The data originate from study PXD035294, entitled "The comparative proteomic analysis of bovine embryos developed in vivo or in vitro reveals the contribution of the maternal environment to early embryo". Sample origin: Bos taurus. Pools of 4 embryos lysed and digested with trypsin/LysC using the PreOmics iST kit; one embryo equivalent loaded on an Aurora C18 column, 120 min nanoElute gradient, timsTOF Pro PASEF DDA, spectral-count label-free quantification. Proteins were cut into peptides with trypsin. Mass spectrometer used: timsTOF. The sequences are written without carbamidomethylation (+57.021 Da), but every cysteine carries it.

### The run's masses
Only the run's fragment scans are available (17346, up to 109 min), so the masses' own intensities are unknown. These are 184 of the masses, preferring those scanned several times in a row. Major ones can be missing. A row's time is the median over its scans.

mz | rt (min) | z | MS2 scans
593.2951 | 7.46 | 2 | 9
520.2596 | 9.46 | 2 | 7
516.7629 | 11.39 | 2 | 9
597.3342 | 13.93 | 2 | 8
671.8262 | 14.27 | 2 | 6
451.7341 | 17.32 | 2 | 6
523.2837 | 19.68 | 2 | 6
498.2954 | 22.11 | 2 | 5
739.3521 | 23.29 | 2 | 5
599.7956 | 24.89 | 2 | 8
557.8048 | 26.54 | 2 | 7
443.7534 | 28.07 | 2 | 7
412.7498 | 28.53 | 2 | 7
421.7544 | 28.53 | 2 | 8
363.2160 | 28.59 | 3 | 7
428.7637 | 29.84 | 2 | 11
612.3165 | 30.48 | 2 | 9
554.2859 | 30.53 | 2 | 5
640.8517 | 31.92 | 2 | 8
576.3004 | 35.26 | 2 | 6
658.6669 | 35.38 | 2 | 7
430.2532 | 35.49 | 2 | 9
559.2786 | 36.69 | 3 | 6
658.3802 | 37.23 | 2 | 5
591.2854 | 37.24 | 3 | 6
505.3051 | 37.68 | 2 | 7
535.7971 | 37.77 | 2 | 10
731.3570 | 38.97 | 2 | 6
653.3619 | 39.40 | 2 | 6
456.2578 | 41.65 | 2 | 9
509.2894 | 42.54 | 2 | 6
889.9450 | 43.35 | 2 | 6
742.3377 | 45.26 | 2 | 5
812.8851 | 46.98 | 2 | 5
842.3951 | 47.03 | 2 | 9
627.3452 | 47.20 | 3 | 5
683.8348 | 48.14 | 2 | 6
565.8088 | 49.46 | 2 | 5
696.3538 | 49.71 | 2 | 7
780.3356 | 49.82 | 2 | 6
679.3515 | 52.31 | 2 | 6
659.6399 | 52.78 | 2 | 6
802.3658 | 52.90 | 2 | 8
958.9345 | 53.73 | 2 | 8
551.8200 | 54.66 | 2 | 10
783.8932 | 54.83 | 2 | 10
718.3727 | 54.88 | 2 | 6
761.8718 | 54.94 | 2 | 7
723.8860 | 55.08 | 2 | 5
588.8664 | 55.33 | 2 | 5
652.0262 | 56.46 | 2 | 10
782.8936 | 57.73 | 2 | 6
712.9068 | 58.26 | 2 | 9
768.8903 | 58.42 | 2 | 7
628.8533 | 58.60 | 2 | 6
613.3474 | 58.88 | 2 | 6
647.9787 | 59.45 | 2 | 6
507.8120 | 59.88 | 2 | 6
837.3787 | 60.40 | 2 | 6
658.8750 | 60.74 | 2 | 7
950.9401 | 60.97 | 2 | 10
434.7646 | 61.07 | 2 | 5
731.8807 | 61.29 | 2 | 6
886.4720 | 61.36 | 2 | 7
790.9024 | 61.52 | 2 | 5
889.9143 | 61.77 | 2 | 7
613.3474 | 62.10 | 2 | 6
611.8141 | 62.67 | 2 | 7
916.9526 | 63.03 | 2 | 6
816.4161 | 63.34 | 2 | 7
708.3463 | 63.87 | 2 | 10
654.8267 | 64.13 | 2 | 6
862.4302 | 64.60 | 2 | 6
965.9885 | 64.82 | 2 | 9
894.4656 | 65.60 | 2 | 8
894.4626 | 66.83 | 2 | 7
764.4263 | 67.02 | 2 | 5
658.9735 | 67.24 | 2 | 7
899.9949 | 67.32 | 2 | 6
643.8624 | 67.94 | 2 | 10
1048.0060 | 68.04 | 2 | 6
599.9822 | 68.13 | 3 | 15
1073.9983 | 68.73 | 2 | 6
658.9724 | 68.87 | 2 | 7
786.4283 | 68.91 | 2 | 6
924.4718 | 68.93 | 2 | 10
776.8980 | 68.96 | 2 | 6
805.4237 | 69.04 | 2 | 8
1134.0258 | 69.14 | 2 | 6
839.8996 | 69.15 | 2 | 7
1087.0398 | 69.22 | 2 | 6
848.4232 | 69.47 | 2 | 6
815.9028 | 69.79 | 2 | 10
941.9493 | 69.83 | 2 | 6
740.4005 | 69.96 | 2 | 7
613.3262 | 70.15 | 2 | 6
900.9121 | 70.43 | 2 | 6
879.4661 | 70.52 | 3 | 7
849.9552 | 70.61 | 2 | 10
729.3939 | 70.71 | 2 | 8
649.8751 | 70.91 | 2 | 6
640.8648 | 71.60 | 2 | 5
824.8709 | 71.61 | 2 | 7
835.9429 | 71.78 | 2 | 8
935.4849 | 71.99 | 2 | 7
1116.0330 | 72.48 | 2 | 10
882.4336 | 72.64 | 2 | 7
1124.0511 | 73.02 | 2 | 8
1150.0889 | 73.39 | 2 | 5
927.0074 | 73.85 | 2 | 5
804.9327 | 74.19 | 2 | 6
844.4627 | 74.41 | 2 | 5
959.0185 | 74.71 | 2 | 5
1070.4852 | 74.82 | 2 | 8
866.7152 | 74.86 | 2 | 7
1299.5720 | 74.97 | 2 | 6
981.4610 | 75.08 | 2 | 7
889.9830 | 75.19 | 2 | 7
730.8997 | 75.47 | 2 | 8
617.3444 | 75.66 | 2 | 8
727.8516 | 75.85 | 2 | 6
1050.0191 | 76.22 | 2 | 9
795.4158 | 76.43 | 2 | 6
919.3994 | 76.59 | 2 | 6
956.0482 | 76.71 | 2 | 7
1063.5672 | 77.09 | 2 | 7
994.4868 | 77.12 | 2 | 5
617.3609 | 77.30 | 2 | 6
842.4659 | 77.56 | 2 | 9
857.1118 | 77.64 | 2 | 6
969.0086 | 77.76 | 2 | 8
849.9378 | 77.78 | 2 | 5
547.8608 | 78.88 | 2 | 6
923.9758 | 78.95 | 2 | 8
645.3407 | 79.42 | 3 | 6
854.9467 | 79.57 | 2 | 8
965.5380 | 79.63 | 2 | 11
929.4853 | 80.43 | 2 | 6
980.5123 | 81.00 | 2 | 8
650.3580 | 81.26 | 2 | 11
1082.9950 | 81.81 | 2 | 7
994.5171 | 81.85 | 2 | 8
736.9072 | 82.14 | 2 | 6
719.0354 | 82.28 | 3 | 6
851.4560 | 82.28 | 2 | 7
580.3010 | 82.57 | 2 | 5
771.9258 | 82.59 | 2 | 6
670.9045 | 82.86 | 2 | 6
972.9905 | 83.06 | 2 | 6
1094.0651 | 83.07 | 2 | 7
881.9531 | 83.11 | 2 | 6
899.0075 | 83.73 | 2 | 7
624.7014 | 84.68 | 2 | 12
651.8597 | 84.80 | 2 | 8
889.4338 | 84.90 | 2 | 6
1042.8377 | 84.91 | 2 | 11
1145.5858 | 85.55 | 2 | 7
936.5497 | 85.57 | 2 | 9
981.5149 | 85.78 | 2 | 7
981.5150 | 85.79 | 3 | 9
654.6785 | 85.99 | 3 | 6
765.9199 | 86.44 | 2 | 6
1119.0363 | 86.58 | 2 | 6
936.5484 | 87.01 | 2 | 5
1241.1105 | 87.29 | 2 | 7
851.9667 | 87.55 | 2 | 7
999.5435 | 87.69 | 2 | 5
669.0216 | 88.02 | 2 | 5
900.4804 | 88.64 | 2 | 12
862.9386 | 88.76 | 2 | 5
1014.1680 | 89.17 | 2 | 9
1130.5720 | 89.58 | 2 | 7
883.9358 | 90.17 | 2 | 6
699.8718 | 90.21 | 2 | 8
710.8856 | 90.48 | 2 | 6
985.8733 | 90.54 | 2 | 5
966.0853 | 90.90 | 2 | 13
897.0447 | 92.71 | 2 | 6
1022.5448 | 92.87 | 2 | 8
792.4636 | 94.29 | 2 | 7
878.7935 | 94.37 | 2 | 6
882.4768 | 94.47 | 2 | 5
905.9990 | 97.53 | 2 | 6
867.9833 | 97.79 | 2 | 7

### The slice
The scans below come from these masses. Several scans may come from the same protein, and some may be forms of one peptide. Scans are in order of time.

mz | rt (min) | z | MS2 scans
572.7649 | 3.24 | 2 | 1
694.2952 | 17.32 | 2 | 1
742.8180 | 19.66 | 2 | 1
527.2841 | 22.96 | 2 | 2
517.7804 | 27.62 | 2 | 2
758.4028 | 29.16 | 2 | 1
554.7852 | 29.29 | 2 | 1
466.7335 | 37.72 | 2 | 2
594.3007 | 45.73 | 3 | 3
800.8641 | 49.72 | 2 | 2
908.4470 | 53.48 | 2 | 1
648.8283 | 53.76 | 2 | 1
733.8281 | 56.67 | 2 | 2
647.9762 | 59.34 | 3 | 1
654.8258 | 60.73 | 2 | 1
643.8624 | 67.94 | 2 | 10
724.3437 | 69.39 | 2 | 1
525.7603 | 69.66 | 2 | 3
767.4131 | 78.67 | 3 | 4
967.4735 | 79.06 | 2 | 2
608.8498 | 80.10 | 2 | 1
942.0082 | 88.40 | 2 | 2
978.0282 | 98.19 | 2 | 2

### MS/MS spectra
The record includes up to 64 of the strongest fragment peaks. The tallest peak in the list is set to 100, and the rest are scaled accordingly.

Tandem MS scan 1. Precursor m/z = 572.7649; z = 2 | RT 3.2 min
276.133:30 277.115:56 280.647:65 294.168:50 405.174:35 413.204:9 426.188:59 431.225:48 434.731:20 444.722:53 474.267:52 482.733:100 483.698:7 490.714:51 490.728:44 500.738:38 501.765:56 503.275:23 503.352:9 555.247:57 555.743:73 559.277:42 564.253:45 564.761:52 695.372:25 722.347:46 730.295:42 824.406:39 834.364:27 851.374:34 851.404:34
Rank 1: RHHAGYEQF
Reliability: confident
Source protein: Lysosome-associated membrane glycoprotein 2 (LAMP2, G3MXJ5)
Ion assignments:
276.133 30 y2-H2O
277.115 56 y2-NH3
280.647 65 ?
294.168 50 b2
405.174 35 y3-H2O
413.204 9 ?
426.188 59 y7 2+
431.225 48 b3
434.731 20 ?
444.722 53 ?
474.267 52 ?
482.733 100 ?
483.698 7 ?
490.714 51 ?
490.728 44 ?
500.738 38 ?
501.765 56 ?
503.275 23 ?
503.352 9 ?
555.247 57 ?
555.743 73 ?
559.277 42 b5
564.253 45 precursor-NH3 2+
564.761 52 ?
695.372 25 ?
722.347 46 b6
730.295 42 ?
824.406 39 ?
834.364 27 b7-NH3
851.374 34 y7
851.404 34 b7

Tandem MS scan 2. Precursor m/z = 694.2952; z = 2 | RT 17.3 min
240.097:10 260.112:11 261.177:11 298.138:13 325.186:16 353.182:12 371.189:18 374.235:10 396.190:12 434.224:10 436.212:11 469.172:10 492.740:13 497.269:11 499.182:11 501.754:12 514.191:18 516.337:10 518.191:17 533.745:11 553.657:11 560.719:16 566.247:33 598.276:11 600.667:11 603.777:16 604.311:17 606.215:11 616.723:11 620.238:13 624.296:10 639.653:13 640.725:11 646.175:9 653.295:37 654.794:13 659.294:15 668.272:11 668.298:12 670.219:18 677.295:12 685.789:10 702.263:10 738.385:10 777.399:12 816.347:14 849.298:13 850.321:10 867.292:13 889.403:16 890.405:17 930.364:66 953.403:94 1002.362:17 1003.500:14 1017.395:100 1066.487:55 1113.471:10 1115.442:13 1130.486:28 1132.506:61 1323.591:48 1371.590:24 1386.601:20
Rank 1: EQLSDM[+15.9949]MM[+31.9898]LNK
Reliability: tentative
Runners-up: EQLSDM[+15.9949]M[+31.9898]MLNK (doubtful)
Positional isomers that this scan does not fully resolve.
Source protein: Ras GTPase-activating-like protein IQGAP1 (IQGAP1, A0A3Q1MIB0)
Ion assignments (best match):
240.097 10 b2-H2O
260.112 11 ?
261.177 11 ?
298.138 13 ?
325.186 16 ?
353.182 12 b3-H2O
371.189 18 b3
374.235 10 y3
396.190 12 ?
434.224 10 ?
436.212 11 ?
469.172 10 ?
492.740 13 ?
497.269 11 ?
499.182 11 ?
501.754 12 ?
514.191 18 ?
516.337 10 ?
518.191 17 ?
533.745 11 ?
553.657 11 ?
560.719 16 ?
566.247 33 ?
598.276 11 ?
600.667 11 ?
603.777 16 ?
604.311 17 ?
606.215 11 ?
616.723 11 ?
620.238 13 ?
624.296 10 ?
639.653 13 ?
640.725 11 ?
646.175 9 ?
653.295 37 ?
654.794 13 ?
659.294 15 ?
668.272 11 ?
668.298 12 y5
670.219 18 ?
677.295 12 ?
685.789 10 precursor-NH3 2+
702.263 10 b6-H2O
738.385 10 ?
777.399 12 ?
816.347 14 ?
849.298 13 ?
850.321 10 ?
867.292 13 ?
889.403 16 ?
890.405 17 ?
930.364 66 y7
953.403 94 y8-CH4SO
1002.362 17 ?
1003.500 14 ?
1017.395 100 y8
1066.487 55 y9-CH4SO
1113.471 10 y9-NH3
1115.442 13 ?
1130.486 28 y9
1132.506 61 ?
1323.591 48 ?
1371.590 24 ?
1386.601 20 ?

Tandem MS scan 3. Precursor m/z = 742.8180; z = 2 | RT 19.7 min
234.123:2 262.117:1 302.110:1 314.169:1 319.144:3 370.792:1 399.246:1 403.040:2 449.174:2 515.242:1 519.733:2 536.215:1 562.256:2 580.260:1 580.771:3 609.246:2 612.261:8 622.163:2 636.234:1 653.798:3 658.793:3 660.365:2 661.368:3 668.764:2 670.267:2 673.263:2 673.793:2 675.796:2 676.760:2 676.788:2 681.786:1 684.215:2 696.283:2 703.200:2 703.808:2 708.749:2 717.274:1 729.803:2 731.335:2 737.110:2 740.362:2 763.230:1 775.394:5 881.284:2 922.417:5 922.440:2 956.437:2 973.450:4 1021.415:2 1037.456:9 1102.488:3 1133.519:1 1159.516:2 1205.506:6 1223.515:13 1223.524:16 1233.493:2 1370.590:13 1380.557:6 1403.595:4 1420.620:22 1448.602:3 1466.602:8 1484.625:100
Rank 1: NFGEDM[+15.9949]DDERLK
Reliability: confident
Source protein: Polyadenylate-binding protein 1 (PABPC1, P61286)
Ion assignments:
234.123 2 a2
262.117 1 b2
302.110 1 b3-NH3
314.169 1 ?
319.144 3 b3
370.792 1 ?
399.246 1 ?
403.040 2 ?
449.174 2 ?
515.242 1 ?
519.733 2 ?
536.215 1 ?
562.256 2 ?
580.260 1 y10-CH4SO 2+
580.771 3 ?
609.246 2 ?
612.261 8 y10 2+
622.163 2 ?
636.234 1 ?
653.798 3 ?
658.793 3 ?
660.365 2 y5
661.368 3 ?
668.764 2 ?
670.267 2 ?
673.263 2 ?
673.793 2 ?
675.796 2 ?
676.760 2 ?
676.788 2 y11-H2O 2+
681.786 1 ?
684.215 2 ?
696.283 2 ?
703.200 2 ?
703.808 2 ?
708.749 2 ?
717.274 1 ?
729.803 2 ?
731.335 2 ?
737.110 2 ?
740.362 2 ?
763.230 1 ?
775.394 5 y6
881.284 2 ?
922.417 5 ?
922.440 2 y7
956.437 2 ?
973.450 4 ?
1021.415 2 ?
1037.456 9 y8
1102.488 3 ?
1133.519 1 ?
1159.516 2 y10-CH4SO
1205.506 6 y10-H2O
1223.515 13 ?
1223.524 16 y10
1233.493 2 ?
1370.590 13 y11
1380.557 6 ?
1403.595 4 ?
1420.620 22 ?
1448.602 3 ?
1466.602 8 ?
1484.625 100 precursor

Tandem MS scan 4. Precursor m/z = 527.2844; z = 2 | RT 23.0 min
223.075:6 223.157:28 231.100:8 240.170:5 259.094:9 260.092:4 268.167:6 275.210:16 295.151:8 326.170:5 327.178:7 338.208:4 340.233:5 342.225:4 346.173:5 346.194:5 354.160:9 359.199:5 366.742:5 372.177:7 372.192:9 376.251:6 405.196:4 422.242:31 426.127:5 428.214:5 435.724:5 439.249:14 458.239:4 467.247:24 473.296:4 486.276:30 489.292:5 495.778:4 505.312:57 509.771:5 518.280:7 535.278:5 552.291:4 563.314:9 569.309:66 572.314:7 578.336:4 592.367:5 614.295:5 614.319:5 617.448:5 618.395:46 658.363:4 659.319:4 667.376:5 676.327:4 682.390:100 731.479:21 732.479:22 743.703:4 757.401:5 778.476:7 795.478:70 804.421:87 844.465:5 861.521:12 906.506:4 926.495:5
Rank 1: EELLFM[+15.9949]KK
Reliability: confident
Source protein: KRT18 protein (KRT18, A6H7D3)
Ion assignments:
223.075 6 ?
223.157 28 ?
231.100 8 a2
240.170 5 ?
259.094 9 b2
260.092 4 ?
268.167 6 ?
275.210 16 y2
295.151 8 ?
326.170 5 ?
327.178 7 ?
338.208 4 ?
340.233 5 ?
342.225 4 ?
346.173 5 ?
346.194 5 ?
354.160 9 b3-H2O
359.199 5 ?
366.742 5 ?
372.177 7 b3
372.192 9 ?
376.251 6 ?
405.196 4 ?
422.242 31 y3
426.127 5 ?
428.214 5 ?
435.724 5 ?
439.249 14 ?
458.239 4 ?
467.247 24 b4-H2O
473.296 4 ?
486.276 30 ?
489.292 5 ?
495.778 4 ?
505.312 57 y4-CH4SO
509.771 5 ?
518.280 7 precursor-H2O 2+
535.278 5 ?
552.291 4 y4-NH3
563.314 9 ?
569.309 66 y4
572.314 7 ?
578.336 4 ?
592.367 5 ?
614.295 5 ?
614.319 5 b5-H2O
617.448 5 ?
618.395 46 y5-CH4SO
658.363 4 ?
659.319 4 ?
667.376 5 ?
676.327 4 ?
682.390 100 y5
731.479 21 y6-CH4SO
732.479 22 ?
743.703 4 ?
757.401 5 ?
778.476 7 ?
795.478 70 y6
804.421 87 ?
844.465 5 ?
861.521 12 ?
906.506 4 y7-H2O
926.495 5 ?

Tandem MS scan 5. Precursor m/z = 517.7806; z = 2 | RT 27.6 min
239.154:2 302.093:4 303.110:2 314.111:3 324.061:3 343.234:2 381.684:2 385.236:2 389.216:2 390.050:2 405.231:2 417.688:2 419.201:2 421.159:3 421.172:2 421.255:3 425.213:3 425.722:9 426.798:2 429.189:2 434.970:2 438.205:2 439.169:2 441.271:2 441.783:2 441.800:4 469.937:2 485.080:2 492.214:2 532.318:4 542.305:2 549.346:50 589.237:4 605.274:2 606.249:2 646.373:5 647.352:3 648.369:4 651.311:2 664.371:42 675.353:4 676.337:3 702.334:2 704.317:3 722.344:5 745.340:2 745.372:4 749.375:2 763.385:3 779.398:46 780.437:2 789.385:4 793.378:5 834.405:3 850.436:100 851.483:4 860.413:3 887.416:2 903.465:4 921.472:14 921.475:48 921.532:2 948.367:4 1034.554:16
Rank 1: LAADDFRVK
Reliability: confident
Source protein: KRT18 protein (KRT18, A6H7D3)
Ion assignments:
239.154 2 ?
302.093 4 ?
303.110 2 ?
314.111 3 ?
324.061 3 ?
343.234 2 ?
381.684 2 y6-NH3 2+
385.236 2 ?
389.216 2 ?
390.050 2 ?
405.231 2 ?
417.688 2 ?
419.201 2 int DFR
421.159 3 ?
421.172 2 ?
421.255 3 ?
425.213 3 ?
425.722 9 y7 2+
426.798 2 ?
429.189 2 ?
434.970 2 ?
438.205 2 ?
439.169 2 ?
441.271 2 ?
441.783 2 ?
441.800 4 ?
469.937 2 ?
485.080 2 ?
492.214 2 ?
532.318 4 y4-NH3
542.305 2 ?
549.346 50 y4
589.237 4 ?
605.274 2 ?
606.249 2 ?
646.373 5 ?
647.352 3 y5-NH3
648.369 4 ?
651.311 2 ?
664.371 42 y5
675.353 4 ?
676.337 3 ?
702.334 2 ?
704.317 3 ?
722.344 5 ?
745.340 2 ?
745.372 4 ?
749.375 2 ?
763.385 3 ?
779.398 46 y6
780.437 2 ?
789.385 4 b7
793.378 5 ?
834.405 3 ?
850.436 100 y7
851.483 4 ?
860.413 3 ?
887.416 2 ?
903.465 4 y8-H2O
921.472 14 ?
921.475 48 y8
921.532 2 ?
948.367 4 ?
1034.554 16 precursor

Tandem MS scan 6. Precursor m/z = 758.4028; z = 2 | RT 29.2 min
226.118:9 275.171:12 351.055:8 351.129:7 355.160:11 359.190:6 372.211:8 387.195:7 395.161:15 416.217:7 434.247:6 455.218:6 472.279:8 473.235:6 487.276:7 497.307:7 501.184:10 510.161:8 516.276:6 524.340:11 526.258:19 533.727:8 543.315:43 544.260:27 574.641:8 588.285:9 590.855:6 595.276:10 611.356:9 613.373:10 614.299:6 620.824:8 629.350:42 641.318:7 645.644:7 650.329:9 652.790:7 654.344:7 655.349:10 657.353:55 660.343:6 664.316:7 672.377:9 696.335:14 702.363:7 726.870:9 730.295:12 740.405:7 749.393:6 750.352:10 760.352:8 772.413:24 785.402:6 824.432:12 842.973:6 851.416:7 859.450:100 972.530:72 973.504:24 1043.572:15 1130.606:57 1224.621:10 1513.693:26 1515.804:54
Rank 1: LSGQSAISTQPEAVK
Reliability: fairly confident
Source protein: Microtubule actin crosslinking factor 1 (MACF1, A0AAA9T0L5)
Ion assignments:
226.118 9 int QP
275.171 12 ?
351.055 8 ?
351.129 7 ?
355.160 11 int QPE
359.190 6 int SAIS
372.211 8 ?
387.195 7 ?
395.161 15 ?
416.217 7 ?
434.247 6 ?
455.218 6 b5-H2O
472.279 8 ?
473.235 6 b5
487.276 7 ?
497.307 7 ?
501.184 10 ?
510.161 8 ?
516.276 6 ?
524.340 11 ?
526.258 19 b6-H2O
533.727 8 ?
543.315 43 y5
544.260 27 ?
574.641 8 ?
588.285 9 ?
590.855 6 ?
595.276 10 ?
611.356 9 ?
613.373 10 ?
614.299 6 ?
620.824 8 y12-H2O 2+
629.350 42 ?
641.318 7 ?
645.644 7 ?
650.329 9 ?
652.790 7 ?
654.344 7 y6-NH3
655.349 10 ?
657.353 55 b7
660.343 6 ?
664.316 7 ?
672.377 9 ?
696.335 14 ?
702.363 7 ?
726.870 9 ?
730.295 12 ?
740.405 7 ?
749.393 6 precursor-H2O 2+
750.352 10 ?
760.352 8 ?
772.413 24 y7
785.402 6 ?
824.432 12 ?
842.973 6 ?
851.416 7 ?
859.450 100 y8
972.530 72 y9
973.504 24 b10
1043.572 15 y10
1130.606 57 y11
1224.621 10 ?
1513.693 26 ?
1515.804 54 precursor

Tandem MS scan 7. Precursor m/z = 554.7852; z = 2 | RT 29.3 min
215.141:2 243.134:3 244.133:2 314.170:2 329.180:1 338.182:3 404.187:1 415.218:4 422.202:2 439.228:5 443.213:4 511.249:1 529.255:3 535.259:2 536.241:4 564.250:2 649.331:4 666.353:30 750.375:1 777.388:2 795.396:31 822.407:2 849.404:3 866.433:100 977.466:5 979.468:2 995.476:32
Rank 1: LEAEINTYR
Reliability: confident
Source protein: KRT18 protein (KRT18, A6H7D3)
Ion assignments:
215.141 2 a2
243.134 3 b2
244.133 2 ?
314.170 2 b3
329.180 1 int INT
338.182 3 y2
404.187 1 ?
415.218 4 a4
422.202 2 y3-NH3
439.228 5 y3
443.213 4 b4
511.249 1 ?
529.255 3 ?
535.259 2 y4-H2O
536.241 4 y4-NH3
564.250 2 ?
649.331 4 y5-NH3
666.353 30 y5
750.375 1 ?
777.388 2 y6-H2O
795.396 31 y6
822.407 2 ?
849.404 3 y7-NH3
866.433 100 y7
977.466 5 y8-H2O
979.468 2 ?
995.476 32 y8

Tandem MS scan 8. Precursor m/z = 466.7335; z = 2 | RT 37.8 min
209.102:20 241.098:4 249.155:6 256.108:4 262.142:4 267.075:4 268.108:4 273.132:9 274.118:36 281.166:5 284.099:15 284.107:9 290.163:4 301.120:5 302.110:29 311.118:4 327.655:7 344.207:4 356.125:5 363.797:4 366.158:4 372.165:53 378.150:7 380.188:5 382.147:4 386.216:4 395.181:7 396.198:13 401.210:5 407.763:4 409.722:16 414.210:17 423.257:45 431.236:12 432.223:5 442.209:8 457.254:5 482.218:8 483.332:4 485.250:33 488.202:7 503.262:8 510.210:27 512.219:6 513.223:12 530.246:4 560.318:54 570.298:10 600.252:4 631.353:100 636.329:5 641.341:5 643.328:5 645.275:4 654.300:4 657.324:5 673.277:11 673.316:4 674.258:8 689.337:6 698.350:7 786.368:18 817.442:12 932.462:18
Rank 1: DWAHYLK
Reliability: confident
Source protein: KRT18 protein (KRT18, A6H7D3)
Ion assignments:
209.102 20 int AH
241.098 4 ?
249.155 6 ?
256.108 4 ?
262.142 4 ?
267.075 4 ?
268.108 4 ?
273.132 9 ?
274.118 36 a2
281.166 5 ?
284.099 15 ?
284.107 9 b2-H2O
290.163 4 ?
301.120 5 ?
302.110 29 b2
311.118 4 ?
327.655 7 ?
344.207 4 ?
356.125 5 ?
363.797 4 ?
366.158 4 ?
372.165 53 int AHY
378.150 7 ?
380.188 5 ?
382.147 4 ?
386.216 4 ?
395.181 7 int WAH
396.198 13 ?
401.210 5 ?
407.763 4 ?
409.722 16 ?
414.210 17 int HYL
423.257 45 y3
431.236 12 ?
432.223 5 ?
442.209 8 ?
457.254 5 ?
482.218 8 ?
483.332 4 ?
485.250 33 int AHYL
488.202 7 ?
503.262 8 ?
510.210 27 b4
512.219 6 ?
513.223 12 ?
530.246 4 ?
560.318 54 y4
570.298 10 ?
600.252 4 ?
631.353 100 y5
636.329 5 ?
641.341 5 ?
643.328 5 ?
645.275 4 a5
654.300 4 ?
657.324 5 ?
673.277 11 b5
673.316 4 ?
674.258 8 ?
689.337 6 ?
698.350 7 ?
786.368 18 b6
817.442 12 y6
932.462 18 precursor

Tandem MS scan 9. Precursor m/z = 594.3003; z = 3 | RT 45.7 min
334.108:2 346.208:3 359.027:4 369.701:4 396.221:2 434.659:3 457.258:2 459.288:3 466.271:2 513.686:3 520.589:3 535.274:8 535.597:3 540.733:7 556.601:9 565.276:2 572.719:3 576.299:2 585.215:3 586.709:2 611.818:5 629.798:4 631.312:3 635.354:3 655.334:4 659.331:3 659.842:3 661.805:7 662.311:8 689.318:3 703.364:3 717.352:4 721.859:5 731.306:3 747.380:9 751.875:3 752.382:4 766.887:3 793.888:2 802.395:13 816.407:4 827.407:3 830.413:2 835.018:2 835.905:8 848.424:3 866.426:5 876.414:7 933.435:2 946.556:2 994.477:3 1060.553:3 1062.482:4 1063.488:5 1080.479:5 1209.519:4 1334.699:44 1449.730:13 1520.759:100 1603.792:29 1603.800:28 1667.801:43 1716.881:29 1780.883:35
Rank 1: IM[+15.9949]ADIRAQYDELAQK
Reliability: confident
Source protein: KRT18 protein (KRT18, A6H7D3)
Ion assignments:
334.108 2 int M[+15.9949]AD
346.208 3 y3
359.027 4 ?
369.701 4 ?
396.221 2 ?
434.659 3 ?
457.258 2 ?
459.288 3 y4
466.271 2 ?
513.686 3 ?
520.589 3 ?
535.274 8 ?
535.597 3 ?
540.733 7 ?
556.601 9 y14 3+
565.276 2 ?
572.719 3 ?
576.299 2 ?
585.215 3 ?
586.709 2 ?
611.818 5 ?
629.798 4 ?
631.312 3 ?
635.354 3 ?
655.334 4 ?
659.331 3 y11-NH3 2+
659.842 3 ?
661.805 7 b11 2+
662.311 8 b11 2+ isotope
689.318 3 ?
703.364 3 y6
717.352 4 ?
721.859 5 ?
731.306 3 ?
747.380 9 ?
751.875 3 y13-H2O 2+
752.382 4 y13-NH3 2+
766.887 3 ?
793.888 2 ?
802.395 13 ?
816.407 4 ?
827.407 3 ?
830.413 2 ?
835.018 2 ?
835.905 8 ?
848.424 3 y7-H2O
866.426 5 y7
876.414 7 ?
933.435 2 ?
946.556 2 ?
994.477 3 y8
1060.553 3 ?
1062.482 4 ?
1063.488 5 ?
1080.479 5 ?
1209.519 4 ?
1334.699 44 y11
1449.730 13 y12
1520.759 100 y13
1603.792 29 ?
1603.800 28 y14-CH4SO
1667.801 43 y14
1716.881 29 ?
1780.883 35 precursor

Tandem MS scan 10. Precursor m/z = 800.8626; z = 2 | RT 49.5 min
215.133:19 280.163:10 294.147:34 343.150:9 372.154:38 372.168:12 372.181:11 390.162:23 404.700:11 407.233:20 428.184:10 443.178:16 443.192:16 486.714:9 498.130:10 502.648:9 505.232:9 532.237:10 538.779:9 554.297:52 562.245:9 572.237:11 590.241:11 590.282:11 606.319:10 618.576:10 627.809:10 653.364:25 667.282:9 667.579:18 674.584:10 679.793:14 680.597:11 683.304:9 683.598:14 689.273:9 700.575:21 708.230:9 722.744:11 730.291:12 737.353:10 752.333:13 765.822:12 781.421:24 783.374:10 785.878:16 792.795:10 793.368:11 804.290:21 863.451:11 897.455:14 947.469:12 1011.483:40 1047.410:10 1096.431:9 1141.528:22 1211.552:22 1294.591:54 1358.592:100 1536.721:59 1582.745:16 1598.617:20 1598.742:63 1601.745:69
Rank 1: EIM[+15.9949]AEDDQVFLM[+15.9949]K
Reliability: confident
Source protein: Dynein light intermediate chain (DYNC1LI1, Q2KII9)
Ion assignments:
215.133 19 a2
280.163 10 ?
294.147 34 y2
343.150 9 ?
372.154 38 b3-H2O
372.168 12 ?
372.181 11 ?
390.162 23 b3
404.700 11 ?
407.233 20 y3
428.184 10 ?
443.178 16 ?
443.192 16 b4-H2O
486.714 9 ?
498.130 10 ?
502.648 9 ?
505.232 9 ?
532.237 10 ?
538.779 9 ?
554.297 52 y4
562.245 9 y9-NH3 2+
572.237 11 b5-H2O
590.241 11 b5
590.282 11 ?
606.319 10 ?
618.576 10 ?
627.809 10 ?
653.364 25 y5
667.282 9 ?
667.579 18 ?
674.584 10 ?
679.793 14 y11 2+
680.597 11 ?
683.304 9 ?
683.598 14 ?
689.273 9 ?
700.575 21 ?
708.230 9 ?
722.744 11 ?
730.291 12 ?
737.353 10 ?
752.333 13 ?
765.822 12 ?
781.421 24 y6
783.374 10 ?
785.878 16 ?
792.795 10 ?
793.368 11 ?
804.290 21 ?
863.451 11 ?
897.455 14 ?
947.469 12 y8-CH4SO
1011.483 40 y8
1047.410 10 b9
1096.431 9 ?
1141.528 22 ?
1211.552 22 y10
1294.591 54 y11-CH4SO
1358.592 100 y11
1536.721 59 ?
1582.745 16 ?
1598.617 20 ?
1598.742 63 ?
1601.745 69 ?

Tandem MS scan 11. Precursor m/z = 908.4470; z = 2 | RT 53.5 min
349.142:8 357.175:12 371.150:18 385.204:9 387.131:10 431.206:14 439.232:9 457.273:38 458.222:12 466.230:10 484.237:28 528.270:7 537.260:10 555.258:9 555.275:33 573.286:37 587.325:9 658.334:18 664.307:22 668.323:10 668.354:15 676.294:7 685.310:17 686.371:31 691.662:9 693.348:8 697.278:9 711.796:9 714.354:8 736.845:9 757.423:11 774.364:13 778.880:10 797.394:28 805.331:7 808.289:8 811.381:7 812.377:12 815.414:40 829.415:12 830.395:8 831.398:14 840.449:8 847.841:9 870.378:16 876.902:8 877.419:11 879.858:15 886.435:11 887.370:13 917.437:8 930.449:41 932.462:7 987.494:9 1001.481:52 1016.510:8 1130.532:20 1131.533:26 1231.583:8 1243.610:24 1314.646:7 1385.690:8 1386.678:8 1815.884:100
Rank 1: ETISAALEATENEPVNK
Reliability: confident
Source protein: Zinc finger protein 638 (ZNF638, A0AAA9TB71)
Ion assignments:
349.142 8 ?
357.175 12 ?
371.150 18 ?
385.204 9 int AALE
387.131 10 ?
431.206 14 b4
439.232 9 ?
457.273 38 y4
458.222 12 ?
466.230 10 ?
484.237 28 b5-H2O
528.270 7 ?
537.260 10 ?
555.258 9 ?
555.275 33 b6-H2O
573.286 37 b6
587.325 9 ?
658.334 18 ?
664.307 22 ?
668.323 10 ?
668.354 15 b7-H2O
676.294 7 ?
685.310 17 ?
686.371 31 b7
691.662 9 ?
693.348 8 y13 2+
697.278 9 ?
711.796 9 ?
714.354 8 ?
736.845 9 ?
757.423 11 ?
774.364 13 ?
778.880 10 ?
797.394 28 b8-H2O
805.331 7 ?
808.289 8 ?
811.381 7 y7-H2O
812.377 12 y7-NH3
815.414 40 b8
829.415 12 y7
830.395 8 ?
831.398 14 ?
840.449 8 ?
847.841 9 ?
870.378 16 ?
876.902 8 ?
877.419 11 ?
879.858 15 ?
886.435 11 b9
887.370 13 ?
917.437 8 ?
930.449 41 y8
932.462 7 ?
987.494 9 b10
1001.481 52 y9
1016.510 8 ?
1130.532 20 y10
1131.533 26 y10 isotope
1231.583 8 ?
1243.610 24 y11
1314.646 7 y12
1385.690 8 y13
1386.678 8 ?
1815.884 100 precursor

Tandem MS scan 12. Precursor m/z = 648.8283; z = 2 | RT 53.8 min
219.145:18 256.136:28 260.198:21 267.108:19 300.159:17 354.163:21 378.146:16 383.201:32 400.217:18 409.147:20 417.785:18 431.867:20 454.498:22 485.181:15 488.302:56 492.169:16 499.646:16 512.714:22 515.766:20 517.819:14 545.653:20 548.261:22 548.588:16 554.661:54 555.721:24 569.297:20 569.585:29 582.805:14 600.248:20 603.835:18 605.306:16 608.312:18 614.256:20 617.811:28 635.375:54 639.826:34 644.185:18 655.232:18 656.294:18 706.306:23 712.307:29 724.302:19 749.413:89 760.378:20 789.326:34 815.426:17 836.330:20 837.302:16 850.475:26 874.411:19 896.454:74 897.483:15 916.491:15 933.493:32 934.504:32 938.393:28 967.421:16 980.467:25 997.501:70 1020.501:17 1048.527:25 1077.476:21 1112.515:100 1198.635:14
Rank 1: ALDTM[+15.9949]NFEVIK
Reliability: fairly confident
Runners-up: ALDTM[+15.9949]NFDLIK (doubtful)
Another sequence also explains some of the peaks.
Source protein: a variant or close relative of Polyadenylate-binding protein 1 (PABPC1, P61286)
Ion assignments (best match):
219.145 18 ?
256.136 28 ?
260.198 21 y2
267.108 19 ?
300.159 17 b3
354.163 21 ?
378.146 16 ?
383.201 32 ?
400.217 18 ?
409.147 20 ?
417.785 18 ?
431.867 20 ?
454.498 22 ?
485.181 15 ?
488.302 56 y4
492.169 16 ?
499.646 16 ?
512.714 22 ?
515.766 20 ?
517.819 14 ?
545.653 20 ?
548.261 22 y9-NH3 2+
548.588 16 ?
554.661 54 ?
555.721 24 ?
569.297 20 ?
569.585 29 ?
582.805 14 ?
600.248 20 ?
603.835 18 ?
605.306 16 ?
608.312 18 ?
614.256 20 ?
617.811 28 ?
635.375 54 y5
639.826 34 precursor-H2O 2+
644.185 18 ?
655.232 18 ?
656.294 18 ?
706.306 23 ?
712.307 29 ?
724.302 19 ?
749.413 89 y6
760.378 20 ?
789.326 34 ?
815.426 17 ?
836.330 20 ?
837.302 16 ?
850.475 26 ?
874.411 19 ?
896.454 74 y7
897.483 15 ?
916.491 15 ?
933.493 32 ?
934.504 32 ?
938.393 28 b8
967.421 16 ?
980.467 25 y8-NH3
997.501 70 y8
1020.501 17 ?
1048.527 25 y9-CH4SO
1077.476 21 ?
1112.515 100 y9
1198.635 14 ?

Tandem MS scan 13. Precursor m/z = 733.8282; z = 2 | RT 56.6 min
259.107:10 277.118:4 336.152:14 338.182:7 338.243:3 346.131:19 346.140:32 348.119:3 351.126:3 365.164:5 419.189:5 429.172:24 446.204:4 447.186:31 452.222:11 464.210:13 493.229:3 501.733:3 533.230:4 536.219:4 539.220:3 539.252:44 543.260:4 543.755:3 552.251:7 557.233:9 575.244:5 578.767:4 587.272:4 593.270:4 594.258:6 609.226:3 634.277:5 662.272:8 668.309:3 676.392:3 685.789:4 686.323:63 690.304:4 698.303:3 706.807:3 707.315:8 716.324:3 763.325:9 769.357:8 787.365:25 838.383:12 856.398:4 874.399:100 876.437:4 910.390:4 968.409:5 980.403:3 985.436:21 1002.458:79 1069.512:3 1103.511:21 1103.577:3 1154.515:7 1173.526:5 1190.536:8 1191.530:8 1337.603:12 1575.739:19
Rank 1: [+42.0106]-SFSTQSTFSNYR
Reliability: confident
Source protein: KRT18 protein (KRT18, A6H7D3)
Ion assignments:
259.107 10 b2-H2O
277.118 4 b2
336.152 14 a3
338.182 7 y2
338.243 3 ?
346.131 19 ?
346.140 32 b3-H2O
348.119 3 ?
351.126 3 ?
365.164 5 ?
419.189 5 ?
429.172 24 ?
446.204 4 ?
447.186 31 b4-H2O
452.222 11 y3
464.210 13 int FSTQ
493.229 3 ?
501.733 3 y8 2+
533.230 4 ?
536.219 4 ?
539.220 3 ?
539.252 44 y4
543.260 4 ?
543.755 3 ?
552.251 7 y9 2+
557.233 9 ?
575.244 5 b5-H2O
578.767 4 ?
587.272 4 ?
593.270 4 ?
594.258 6 ?
609.226 3 ?
634.277 5 ?
662.272 8 b6-H2O
668.309 3 y5-H2O
676.392 3 ?
685.789 4 ?
686.323 63 y5
690.304 4 ?
698.303 3 ?
706.807 3 ?
707.315 8 ?
716.324 3 ?
763.325 9 b7-H2O
769.357 8 y6-H2O
787.365 25 y6
838.383 12 ?
856.398 4 y7-H2O
874.399 100 y7
876.437 4 ?
910.390 4 b8-H2O
968.409 5 ?
980.403 3 ?
985.436 21 y8-NH3
1002.458 79 y8
1069.512 3 ?
1103.511 21 y9
1103.577 3 ?
1154.515 7 ?
1173.526 5 y10-NH3
1190.536 8 y10
1191.530 8 y10 isotope
1337.603 12 y11
1575.739 19 ?

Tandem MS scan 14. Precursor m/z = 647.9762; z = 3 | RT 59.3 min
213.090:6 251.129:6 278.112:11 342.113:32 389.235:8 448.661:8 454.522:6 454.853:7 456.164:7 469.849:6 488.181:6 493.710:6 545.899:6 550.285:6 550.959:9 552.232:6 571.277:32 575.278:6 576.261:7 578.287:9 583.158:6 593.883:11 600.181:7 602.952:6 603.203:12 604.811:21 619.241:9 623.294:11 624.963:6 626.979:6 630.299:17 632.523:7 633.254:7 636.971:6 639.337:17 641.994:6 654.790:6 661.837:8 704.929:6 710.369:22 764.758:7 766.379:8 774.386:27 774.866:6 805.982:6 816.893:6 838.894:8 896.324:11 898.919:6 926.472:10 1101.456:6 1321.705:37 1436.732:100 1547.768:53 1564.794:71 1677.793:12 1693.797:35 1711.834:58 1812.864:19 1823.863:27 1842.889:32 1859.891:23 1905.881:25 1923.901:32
Rank 1: ETM[+15.9949]QDLNDRLASYLEK
Reliability: confident
Source protein: KRT18 protein (KRT18, A6H7D3)
Ion assignments:
213.090 6 b2-H2O
251.129 6 ?
278.112 11 ?
342.113 32 ?
389.235 8 y3
448.661 8 ?
454.522 6 ?
454.853 7 ?
456.164 7 ?
469.849 6 ?
488.181 6 b4-H2O
493.710 6 ?
545.899 6 ?
550.285 6 ?
550.959 9 ?
552.232 6 ?
571.277 32 y14 3+
575.278 6 ?
576.261 7 ?
578.287 9 ?
583.158 6 ?
593.883 11 ?
600.181 7 ?
602.952 6 ?
603.203 12 b5-H2O
604.811 21 y10 2+
619.241 9 ?
623.294 11 ?
624.963 6 ?
626.979 6 ?
630.299 17 ?
632.523 7 ?
633.254 7 ?
636.971 6 ?
639.337 17 y5
641.994 6 ?
654.790 6 ?
661.837 8 ?
704.929 6 ?
710.369 22 y6
764.758 7 ?
766.379 8 ?
774.386 27 y13-NH3 2+
774.866 6 ?
805.982 6 ?
816.893 6 ?
838.894 8 ?
896.324 11 ?
898.919 6 ?
926.472 10 ?
1101.456 6 b9-H2O
1321.705 37 y11
1436.732 100 y12
1547.768 53 y13-NH3
1564.794 71 y13
1677.793 12 ?
1693.797 35 y14-H2O
1711.834 58 y14
1812.864 19 y15
1823.863 27 ?
1842.889 32 ?
1859.891 23 ?
1905.881 25 ?
1923.901 32 ?

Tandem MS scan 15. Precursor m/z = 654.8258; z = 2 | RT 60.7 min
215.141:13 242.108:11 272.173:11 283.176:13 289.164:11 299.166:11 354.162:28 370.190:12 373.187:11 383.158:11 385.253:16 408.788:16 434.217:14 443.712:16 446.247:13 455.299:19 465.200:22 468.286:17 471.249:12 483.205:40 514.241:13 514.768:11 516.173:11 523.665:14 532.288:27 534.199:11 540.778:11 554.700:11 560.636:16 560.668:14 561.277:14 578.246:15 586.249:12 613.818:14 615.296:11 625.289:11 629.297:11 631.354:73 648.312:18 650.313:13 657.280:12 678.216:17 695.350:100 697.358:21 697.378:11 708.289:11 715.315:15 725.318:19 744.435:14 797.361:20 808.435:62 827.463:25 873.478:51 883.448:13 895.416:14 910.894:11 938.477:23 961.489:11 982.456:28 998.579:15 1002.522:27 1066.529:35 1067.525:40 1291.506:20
Rank 1: ELEEIYM[+15.9949]LPR
Reliability: confident
Source protein: Chromodomain helicase DNA binding protein 1 (CHD1, F1MGF2)
Ion assignments:
215.141 13 a2
242.108 11 ?
272.173 11 y2
283.176 13 ?
289.164 11 ?
299.166 11 ?
354.162 28 b3-H2O
370.190 12 ?
373.187 11 ?
383.158 11 ?
385.253 16 y3
408.788 16 ?
434.217 14 ?
443.712 16 ?
446.247 13 ?
455.299 19 ?
465.200 22 ?
468.286 17 ?
471.249 12 ?
483.205 40 b4-H2O
514.241 13 ?
514.768 11 ?
516.173 11 ?
523.665 14 ?
532.288 27 y4
534.199 11 ?
540.778 11 ?
554.700 11 ?
560.636 16 ?
560.668 14 ?
561.277 14 ?
578.246 15 ?
586.249 12 ?
613.818 14 ?
615.296 11 ?
625.289 11 ?
629.297 11 ?
631.354 73 y5-CH4SO
648.312 18 ?
650.313 13 ?
657.280 12 ?
678.216 17 ?
695.350 100 y5
697.358 21 ?
697.378 11 ?
708.289 11 ?
715.315 15 ?
725.318 19 ?
744.435 14 y6-CH4SO
797.361 20 ?
808.435 62 y6
827.463 25 ?
873.478 51 y7-CH4SO
883.448 13 ?
895.416 14 ?
910.894 11 ?
938.477 23 ?
961.489 11 ?
982.456 28 ?
998.579 15 ?
1002.522 27 y8-CH4SO
1066.529 35 y8
1067.525 40 y8 isotope
1291.506 20 ?

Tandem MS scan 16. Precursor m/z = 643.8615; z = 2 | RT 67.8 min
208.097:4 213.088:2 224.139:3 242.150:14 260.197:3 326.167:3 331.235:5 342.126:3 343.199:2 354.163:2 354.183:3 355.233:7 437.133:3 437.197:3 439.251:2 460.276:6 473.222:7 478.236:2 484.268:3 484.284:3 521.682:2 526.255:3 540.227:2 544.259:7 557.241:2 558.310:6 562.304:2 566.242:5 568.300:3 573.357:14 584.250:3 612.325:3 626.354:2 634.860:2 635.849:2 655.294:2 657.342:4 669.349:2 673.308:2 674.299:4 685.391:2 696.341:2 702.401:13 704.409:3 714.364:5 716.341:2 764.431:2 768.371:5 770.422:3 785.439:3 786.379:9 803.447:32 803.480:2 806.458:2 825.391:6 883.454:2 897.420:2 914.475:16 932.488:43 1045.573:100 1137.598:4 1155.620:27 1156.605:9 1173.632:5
Rank 1: LQLETEIEALK
Reliability: confident
Source protein: KRT18 protein (KRT18, A6H7D3)
Ion assignments:
208.097 4 ?
213.088 2 ?
224.139 3 b2-H2O
242.150 14 b2
260.197 3 y2
326.167 3 ?
331.235 5 y3
342.126 3 ?
343.199 2 ?
354.163 2 ?
354.183 3 ?
355.233 7 b3
437.133 3 ?
437.197 3 ?
439.251 2 ?
460.276 6 y4
473.222 7 int LETE
478.236 2 ?
484.268 3 ?
484.284 3 ?
521.682 2 ?
526.255 3 ?
540.227 2 ?
544.259 7 ?
557.241 2 ?
558.310 6 ?
562.304 2 ?
566.242 5 ?
568.300 3 b5-NH3
573.357 14 y5
584.250 3 ?
612.325 3 ?
626.354 2 ?
634.860 2 precursor-H2O 2+
635.849 2 ?
655.294 2 ?
657.342 4 ?
669.349 2 ?
673.308 2 ?
674.299 4 ?
685.391 2 ?
696.341 2 ?
702.401 13 y6
704.409 3 ?
714.364 5 b6
716.341 2 ?
764.431 2 ?
768.371 5 ?
770.422 3 ?
785.439 3 y7-H2O
786.379 9 ?
803.447 32 y7
803.480 2 ?
806.458 2 ?
825.391 6 ?
883.454 2 ?
897.420 2 ?
914.475 16 y8-H2O
932.488 43 y8
1045.573 100 y9
1137.598 4 ?
1155.620 27 y10-H2O
1156.605 9 y10-NH3
1173.632 5 y10

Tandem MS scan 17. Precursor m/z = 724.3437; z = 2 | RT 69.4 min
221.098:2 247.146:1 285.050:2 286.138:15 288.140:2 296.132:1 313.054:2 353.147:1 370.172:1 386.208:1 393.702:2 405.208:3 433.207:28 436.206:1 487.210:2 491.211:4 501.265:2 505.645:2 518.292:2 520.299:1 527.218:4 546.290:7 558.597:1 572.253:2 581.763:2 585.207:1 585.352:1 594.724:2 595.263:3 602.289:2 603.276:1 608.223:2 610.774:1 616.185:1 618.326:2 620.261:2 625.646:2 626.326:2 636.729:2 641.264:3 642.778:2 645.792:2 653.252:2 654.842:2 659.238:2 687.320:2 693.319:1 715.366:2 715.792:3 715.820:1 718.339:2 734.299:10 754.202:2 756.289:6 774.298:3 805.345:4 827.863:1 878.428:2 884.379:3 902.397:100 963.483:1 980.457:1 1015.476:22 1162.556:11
Rank 1: DAVFIPAGWDNDK
Reliability: confident
Source protein: Dynein light intermediate chain (DYNC1LI1, Q2KII9)
Ion assignments:
221.098 2 ?
247.146 1 ?
285.050 2 ?
286.138 15 b3
288.140 2 ?
296.132 1 ?
313.054 2 ?
353.147 1 ?
370.172 1 ?
386.208 1 ?
393.702 2 ?
405.208 3 ?
433.207 28 b4
436.206 1 ?
487.210 2 ?
491.211 4 y4
501.265 2 ?
505.645 2 ?
518.292 2 a5
520.299 1 ?
527.218 4 ?
546.290 7 b5
558.597 1 ?
572.253 2 ?
581.763 2 ?
585.207 1 ?
585.352 1 ?
594.724 2 ?
595.263 3 ?
602.289 2 ?
603.276 1 ?
608.223 2 ?
610.774 1 ?
616.185 1 ?
618.326 2 ?
620.261 2 ?
625.646 2 ?
626.326 2 ?
636.729 2 ?
641.264 3 int PAGWDN
642.778 2 ?
645.792 2 ?
653.252 2 ?
654.842 2 ?
659.238 2 ?
687.320 2 ?
693.319 1 ?
715.366 2 ?
715.792 3 ?
715.820 1 ?
718.339 2 ?
734.299 10 y6
754.202 2 ?
756.289 6 ?
774.298 3 ?
805.345 4 y7
827.863 1 ?
878.428 2 ?
884.379 3 y8-H2O
902.397 100 y8
963.483 1 ?
980.457 1 ?
1015.476 22 y9
1162.556 11 y10

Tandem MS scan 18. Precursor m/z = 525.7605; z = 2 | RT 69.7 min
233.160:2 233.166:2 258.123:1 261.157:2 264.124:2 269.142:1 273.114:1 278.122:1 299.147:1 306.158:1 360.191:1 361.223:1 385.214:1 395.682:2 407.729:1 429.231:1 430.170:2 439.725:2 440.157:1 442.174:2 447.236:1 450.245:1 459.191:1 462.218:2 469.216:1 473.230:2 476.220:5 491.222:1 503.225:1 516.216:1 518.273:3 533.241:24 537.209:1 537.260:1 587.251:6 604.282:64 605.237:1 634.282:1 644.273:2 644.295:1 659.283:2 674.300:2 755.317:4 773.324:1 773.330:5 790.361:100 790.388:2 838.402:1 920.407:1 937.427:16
Rank 1: unknown

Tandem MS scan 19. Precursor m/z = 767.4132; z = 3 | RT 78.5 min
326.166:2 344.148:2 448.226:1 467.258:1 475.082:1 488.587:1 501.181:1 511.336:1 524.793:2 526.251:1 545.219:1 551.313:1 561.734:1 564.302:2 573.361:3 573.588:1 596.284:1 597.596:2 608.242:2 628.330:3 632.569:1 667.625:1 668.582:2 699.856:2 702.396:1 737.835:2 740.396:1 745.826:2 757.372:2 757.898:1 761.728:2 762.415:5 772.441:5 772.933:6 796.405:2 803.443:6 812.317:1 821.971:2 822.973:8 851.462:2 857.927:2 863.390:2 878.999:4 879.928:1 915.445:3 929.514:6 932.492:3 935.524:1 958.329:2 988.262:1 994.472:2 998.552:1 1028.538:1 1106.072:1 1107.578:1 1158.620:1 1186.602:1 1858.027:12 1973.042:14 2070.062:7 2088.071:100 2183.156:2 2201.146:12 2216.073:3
Against scan 16, this peptide measures about 1013.51 Da heavier. Shared peaks include that scan's y5, y6, y7 and y8.
Rank 1: VIDDTNVTRLQLETEIEALK
Reliability: confident
Source protein: KRT18 protein (KRT18, A6H7D3)
Ion assignments:
326.166 2 ?
344.148 2 ?
448.226 1 ?
467.258 1 ?
475.082 1 ?
488.587 1 ?
501.181 1 ?
511.336 1 int RLQL
524.793 2 ?
526.251 1 b5-H2O
545.219 1 ?
551.313 1 ?
561.734 1 ?
564.302 2 b10 2+
573.361 3 y5
573.588 1 ?
596.284 1 ?
597.596 2 ?
608.242 2 ?
628.330 3 b11 2+
632.569 1 ?
667.625 1 ?
668.582 2 ?
699.856 2 ?
702.396 1 y6
737.835 2 ?
740.396 1 b13-H2O 2+
745.826 2 ?
757.372 2 b7
757.898 1 ?
761.728 2 precursor-NH3 3+
762.415 5 ?
772.441 5 y13 2+
772.933 6 ?
796.405 2 ?
803.443 6 y7
812.317 1 ?
821.971 2 y14 2+
822.973 8 ?
851.462 2 ?
857.927 2 ?
863.390 2 ?
878.999 4 y15 2+
879.928 1 ?
915.445 3 ?
929.514 6 y16 2+
932.492 3 y8
935.524 1 ?
958.329 2 ?
988.262 1 ?
994.472 2 ?
998.552 1 ?
1028.538 1 y9-NH3
1106.072 1 ?
1107.578 1 ?
1158.620 1 ?
1186.602 1 ?
1858.027 12 y16
1973.042 14 y17
2070.062 7 y18-H2O
2088.071 100 y18
2183.156 2 y19-H2O
2201.146 12 y19
2216.073 3 ?

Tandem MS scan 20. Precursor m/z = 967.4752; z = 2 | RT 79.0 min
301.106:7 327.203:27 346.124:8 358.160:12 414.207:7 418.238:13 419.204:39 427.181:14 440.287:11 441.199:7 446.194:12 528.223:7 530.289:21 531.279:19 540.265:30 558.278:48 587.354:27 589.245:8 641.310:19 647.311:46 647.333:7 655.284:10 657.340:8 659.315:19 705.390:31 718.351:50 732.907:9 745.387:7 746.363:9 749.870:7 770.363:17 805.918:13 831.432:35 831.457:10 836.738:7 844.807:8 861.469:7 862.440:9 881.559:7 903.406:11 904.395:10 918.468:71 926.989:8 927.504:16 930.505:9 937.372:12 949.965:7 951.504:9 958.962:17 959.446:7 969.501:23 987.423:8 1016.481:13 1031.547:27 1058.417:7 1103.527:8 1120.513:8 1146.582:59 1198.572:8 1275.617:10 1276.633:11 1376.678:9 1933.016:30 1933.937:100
Rank 1: VEESITEDLSLADLM[+15.9949]PR
Reliability: confident
Source protein: RNA helicase (MTREX, A0AAF6DLQ5)
Ion assignments:
301.106 7 ?
327.203 27 ?
346.124 8 int EES
358.160 12 b3
414.207 7 ?
418.238 13 ?
419.204 39 y3
427.181 14 b4-H2O
440.287 11 ?
441.199 7 ?
446.194 12 ?
528.223 7 ?
530.289 21 ?
531.279 19 ?
540.265 30 b5-H2O
558.278 48 b5
587.354 27 ?
589.245 8 ?
641.310 19 b6-H2O
647.311 46 y5
647.333 7 ?
655.284 10 ?
657.340 8 ?
659.315 19 b6
705.390 31 ?
718.351 50 y6
732.907 9 ?
745.387 7 y13 2+
746.363 9 ?
749.870 7 ?
770.363 17 b7-H2O
805.918 13 ?
831.432 35 y7
831.457 10 ?
836.738 7 ?
844.807 8 ?
861.469 7 ?
862.440 9 ?
881.559 7 ?
903.406 11 b8
904.395 10 ?
918.468 71 y8
926.989 8 ?
927.504 16 ?
930.505 9 ?
937.372 12 ?
949.965 7 ?
951.504 9 ?
958.962 17 precursor-NH3 2+
959.446 7 ?
969.501 23 ?
987.423 8 ?
1016.481 13 b9
1031.547 27 y9
1058.417 7 ?
1103.527 8 b10
1120.513 8 ?
1146.582 59 y10
1198.572 8 b11-H2O
1275.617 10 y11
1276.633 11 ?
1376.678 9 y12
1933.016 30 ?
1933.937 100 precursor

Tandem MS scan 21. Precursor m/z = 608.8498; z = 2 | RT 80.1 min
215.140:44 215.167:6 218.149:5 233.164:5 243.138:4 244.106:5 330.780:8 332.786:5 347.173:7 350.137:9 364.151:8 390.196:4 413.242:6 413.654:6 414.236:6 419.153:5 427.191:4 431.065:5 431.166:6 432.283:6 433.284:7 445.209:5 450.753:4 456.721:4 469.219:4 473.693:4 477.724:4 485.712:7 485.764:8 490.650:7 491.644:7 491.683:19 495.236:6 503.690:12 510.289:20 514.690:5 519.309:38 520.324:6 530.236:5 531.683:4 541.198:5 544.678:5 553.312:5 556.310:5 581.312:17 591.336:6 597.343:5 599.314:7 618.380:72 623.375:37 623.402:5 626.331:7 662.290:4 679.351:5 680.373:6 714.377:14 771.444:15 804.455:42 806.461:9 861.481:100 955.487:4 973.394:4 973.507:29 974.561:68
Rank 1: ELLGWVSTLAK
Reliability: confident
Source protein: Microtubule actin crosslinking factor 1 (MACF1, A0AAA9T0L5)
Ion assignments:
215.140 44 a2
215.167 6 ?
218.149 5 y2
233.164 5 ?
243.138 4 b2
244.106 5 int GW
330.780 8 ?
332.786 5 ?
347.173 7 ?
350.137 9 ?
364.151 8 ?
390.196 4 ?
413.242 6 b4
413.654 6 ?
414.236 6 ?
419.153 5 ?
427.191 4 ?
431.065 5 ?
431.166 6 ?
432.283 6 y4
433.284 7 ?
445.209 5 ?
450.753 4 ?
456.721 4 ?
469.219 4 ?
473.693 4 ?
477.724 4 ?
485.712 7 ?
485.764 8 ?
490.650 7 ?
491.644 7 ?
491.683 19 ?
495.236 6 ?
503.690 12 ?
510.289 20 ?
514.690 5 ?
519.309 38 y5
520.324 6 ?
530.236 5 ?
531.683 4 ?
541.198 5 ?
544.678 5 ?
553.312 5 ?
556.310 5 ?
581.312 17 b5-H2O
591.336 6 ?
597.343 5 ?
599.314 7 b5
618.380 72 y6
623.375 37 ?
623.402 5 ?
626.331 7 ?
662.290 4 ?
679.351 5 ?
680.373 6 b6-H2O
714.377 14 ?
771.444 15 ?
804.455 42 y7
806.461 9 ?
861.481 100 y8
955.487 4 ?
973.394 4 ?
973.507 29 ?
974.561 68 y9

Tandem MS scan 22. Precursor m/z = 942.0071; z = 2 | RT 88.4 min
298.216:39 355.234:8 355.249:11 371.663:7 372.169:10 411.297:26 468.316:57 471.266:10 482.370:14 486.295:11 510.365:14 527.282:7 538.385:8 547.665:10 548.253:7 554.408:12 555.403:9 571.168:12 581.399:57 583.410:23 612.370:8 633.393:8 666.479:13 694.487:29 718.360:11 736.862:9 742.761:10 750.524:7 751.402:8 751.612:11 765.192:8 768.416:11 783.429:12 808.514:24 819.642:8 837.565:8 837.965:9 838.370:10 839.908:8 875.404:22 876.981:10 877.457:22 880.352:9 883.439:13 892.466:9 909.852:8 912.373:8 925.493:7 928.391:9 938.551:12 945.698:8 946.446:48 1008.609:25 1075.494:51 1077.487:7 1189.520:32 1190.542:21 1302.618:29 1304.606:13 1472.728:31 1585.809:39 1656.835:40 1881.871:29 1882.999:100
Rank 1: ILAIGLINEALDEGDAQK
Reliability: confident
Source protein: Ras GTPase-activating-like protein IQGAP1 (IQGAP1, A0A3Q1MIB0)
Ion assignments:
298.216 39 b3
355.234 8 int LAIG
355.249 11 ?
371.663 7 ?
372.169 10 ?
411.297 26 b4
468.316 57 b5
471.266 10 ?
482.370 14 ?
486.295 11 ?
510.365 14 ?
527.282 7 ?
538.385 8 ?
547.665 10 ?
548.253 7 ?
554.408 12 ?
555.403 9 ?
571.168 12 ?
581.399 57 b6
583.410 23 ?
612.370 8 ?
633.393 8 ?
666.479 13 ?
694.487 29 b7
718.360 11 ?
736.862 9 y14 2+
742.761 10 ?
750.524 7 ?
751.402 8 ?
751.612 11 ?
765.192 8 ?
768.416 11 ?
783.429 12 ?
808.514 24 b8
819.642 8 ?
837.565 8 ?
837.965 9 ?
838.370 10 ?
839.908 8 ?
875.404 22 y8
876.981 10 ?
877.457 22 ?
880.352 9 ?
883.439 13 ?
892.466 9 ?
909.852 8 ?
912.373 8 ?
925.493 7 ?
928.391 9 ?
938.551 12 ?
945.698 8 ?
946.446 48 y9
1008.609 25 b10
1075.494 51 y10
1077.487 7 ?
1189.520 32 y11
1190.542 21 ?
1302.618 29 y12
1304.606 13 ?
1472.728 31 y14
1585.809 39 y15
1656.835 40 y16
1881.871 29 ?
1882.999 100 precursor

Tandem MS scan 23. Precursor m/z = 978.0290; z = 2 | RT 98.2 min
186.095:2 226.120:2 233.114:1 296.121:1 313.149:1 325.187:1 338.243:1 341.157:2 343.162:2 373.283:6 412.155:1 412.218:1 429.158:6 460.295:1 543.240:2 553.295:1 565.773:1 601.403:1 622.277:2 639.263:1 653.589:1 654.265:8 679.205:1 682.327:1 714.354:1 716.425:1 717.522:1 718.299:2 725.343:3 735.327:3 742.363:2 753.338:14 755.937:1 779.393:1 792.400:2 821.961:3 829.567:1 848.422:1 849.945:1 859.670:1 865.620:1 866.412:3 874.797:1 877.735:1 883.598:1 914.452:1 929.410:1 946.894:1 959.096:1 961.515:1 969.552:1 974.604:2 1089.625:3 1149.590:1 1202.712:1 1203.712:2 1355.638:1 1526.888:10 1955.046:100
Rank 1: SPEDPQVLDNFLQVLIK
Reliability: fairly confident
Source protein: Protein-serine/threonine kinase (PDK3, A6QLG3)
Ion assignments:
186.095 2 ?
226.120 2 ?
233.114 1 ?
296.121 1 b3-H2O
313.149 1 ?
325.187 1 int PQV
338.243 1 ?
341.157 2 ?
343.162 2 int LDN
373.283 6 y3
412.155 1 ?
412.218 1 ?
429.158 6 b4
460.295 1 ?
543.240 2 ?
553.295 1 int PQVLD
565.773 1 ?
601.403 1 ?
622.277 2 ?
639.263 1 ?
653.589 1 ?
654.265 8 b6
679.205 1 ?
682.327 1 ?
714.354 1 ?
716.425 1 ?
717.522 1 ?
718.299 2 ?
725.343 3 a7
735.327 3 b7-H2O
742.363 2 ?
753.338 14 b7
755.937 1 ?
779.393 1 ?
792.400 2 ?
821.961 3 ?
829.567 1 ?
848.422 1 b8-H2O
849.945 1 ?
859.670 1 ?
865.620 1 ?
866.412 3 b8
874.797 1 ?
877.735 1 ?
883.598 1 ?
914.452 1 ?
929.410 1 ?
946.894 1 ?
959.096 1 ?
961.515 1 ?
969.552 1 ?
974.604 2 y8
1089.625 3 y9
1149.590 1 ?
1202.712 1 y10
1203.712 2 y10 isotope
1355.638 1 b12
1526.888 10 y13
1955.046 100 precursor

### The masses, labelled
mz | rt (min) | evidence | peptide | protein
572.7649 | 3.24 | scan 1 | RHHAGYEQF | LAMP2
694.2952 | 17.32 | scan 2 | EQLSDM[+15.9949]MM[+31.9898]LNK (site uncertain) | IQGAP1
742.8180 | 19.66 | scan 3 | NFGEDM[+15.9949]DDERLK | PABPC1
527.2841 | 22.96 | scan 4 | EELLFM[+15.9949]KK | KRT18
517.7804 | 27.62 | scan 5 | LAADDFRVK | KRT18
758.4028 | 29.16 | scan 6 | LSGQSAISTQPEAVK | MACF1
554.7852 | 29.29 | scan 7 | LEAEINTYR | KRT18
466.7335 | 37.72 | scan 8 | DWAHYLK | KRT18
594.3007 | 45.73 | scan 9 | IM[+15.9949]ADIRAQYDELAQK | KRT18
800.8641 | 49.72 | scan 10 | EIM[+15.9949]AEDDQVFLM[+15.9949]K | DYNC1LI1
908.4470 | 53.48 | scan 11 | ETISAALEATENEPVNK | ZNF638
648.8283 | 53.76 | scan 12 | ALDTM[+15.9949]NFEVIK | a variant or close relative of PABPC1
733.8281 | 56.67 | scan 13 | [+42.0106]-SFSTQSTFSNYR | KRT18
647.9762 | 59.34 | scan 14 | ETM[+15.9949]QDLNDRLASYLEK | KRT18
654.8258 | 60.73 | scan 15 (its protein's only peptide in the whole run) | ELEEIYM[+15.9949]LPR | CHD1 (rests on one peptide)
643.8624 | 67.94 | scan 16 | LQLETEIEALK | KRT18
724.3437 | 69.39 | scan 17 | DAVFIPAGWDNDK | DYNC1LI1
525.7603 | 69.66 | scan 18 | not assigned | -
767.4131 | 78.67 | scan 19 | VIDDTNVTRLQLETEIEALK | KRT18
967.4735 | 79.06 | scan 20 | VEESITEDLSLADLM[+15.9949]PR | MTREX
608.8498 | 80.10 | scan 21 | ELLGWVSTLAK | MACF1
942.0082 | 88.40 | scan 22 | ILAIGLINEALDEGDAQK | IQGAP1
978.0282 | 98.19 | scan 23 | SPEDPQVLDNFLQVLIK | PDK3

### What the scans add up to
- Scans 2 and 22: 2 peptides of Ras GTPase-activating-like protein IQGAP1 (IQGAP1, A0A3Q1MIB0). These scans cover residues 539-556 and 943-953 of its 1657 residues.
- Scans 3 and 12: 2 peptides of Polyadenylate-binding protein 1 (PABPC1, P61286) or of its close relatives.
- Scans 4, 5, 7, 8, 9, 13, 14, 16 and 19: 9 peptides of KRT18 protein (KRT18, A6H7D3). These scans cover residues 15-26, 94-109, 137-143, 171-179, 200-227, 260-274 and 385-393 of its 442 residues.
- Scans 6 and 21: 2 peptides of Microtubule actin crosslinking factor 1 (MACF1, A0AAA9T0L5). These scans cover residues 1465-1475 and 4708-4722 of its 7557 residues.
- Scans 10 and 17: 2 peptides of Dynein light intermediate chain (DYNC1LI1, Q2KII9). These scans cover residues 319-331 and 366-378 of its 524 residues.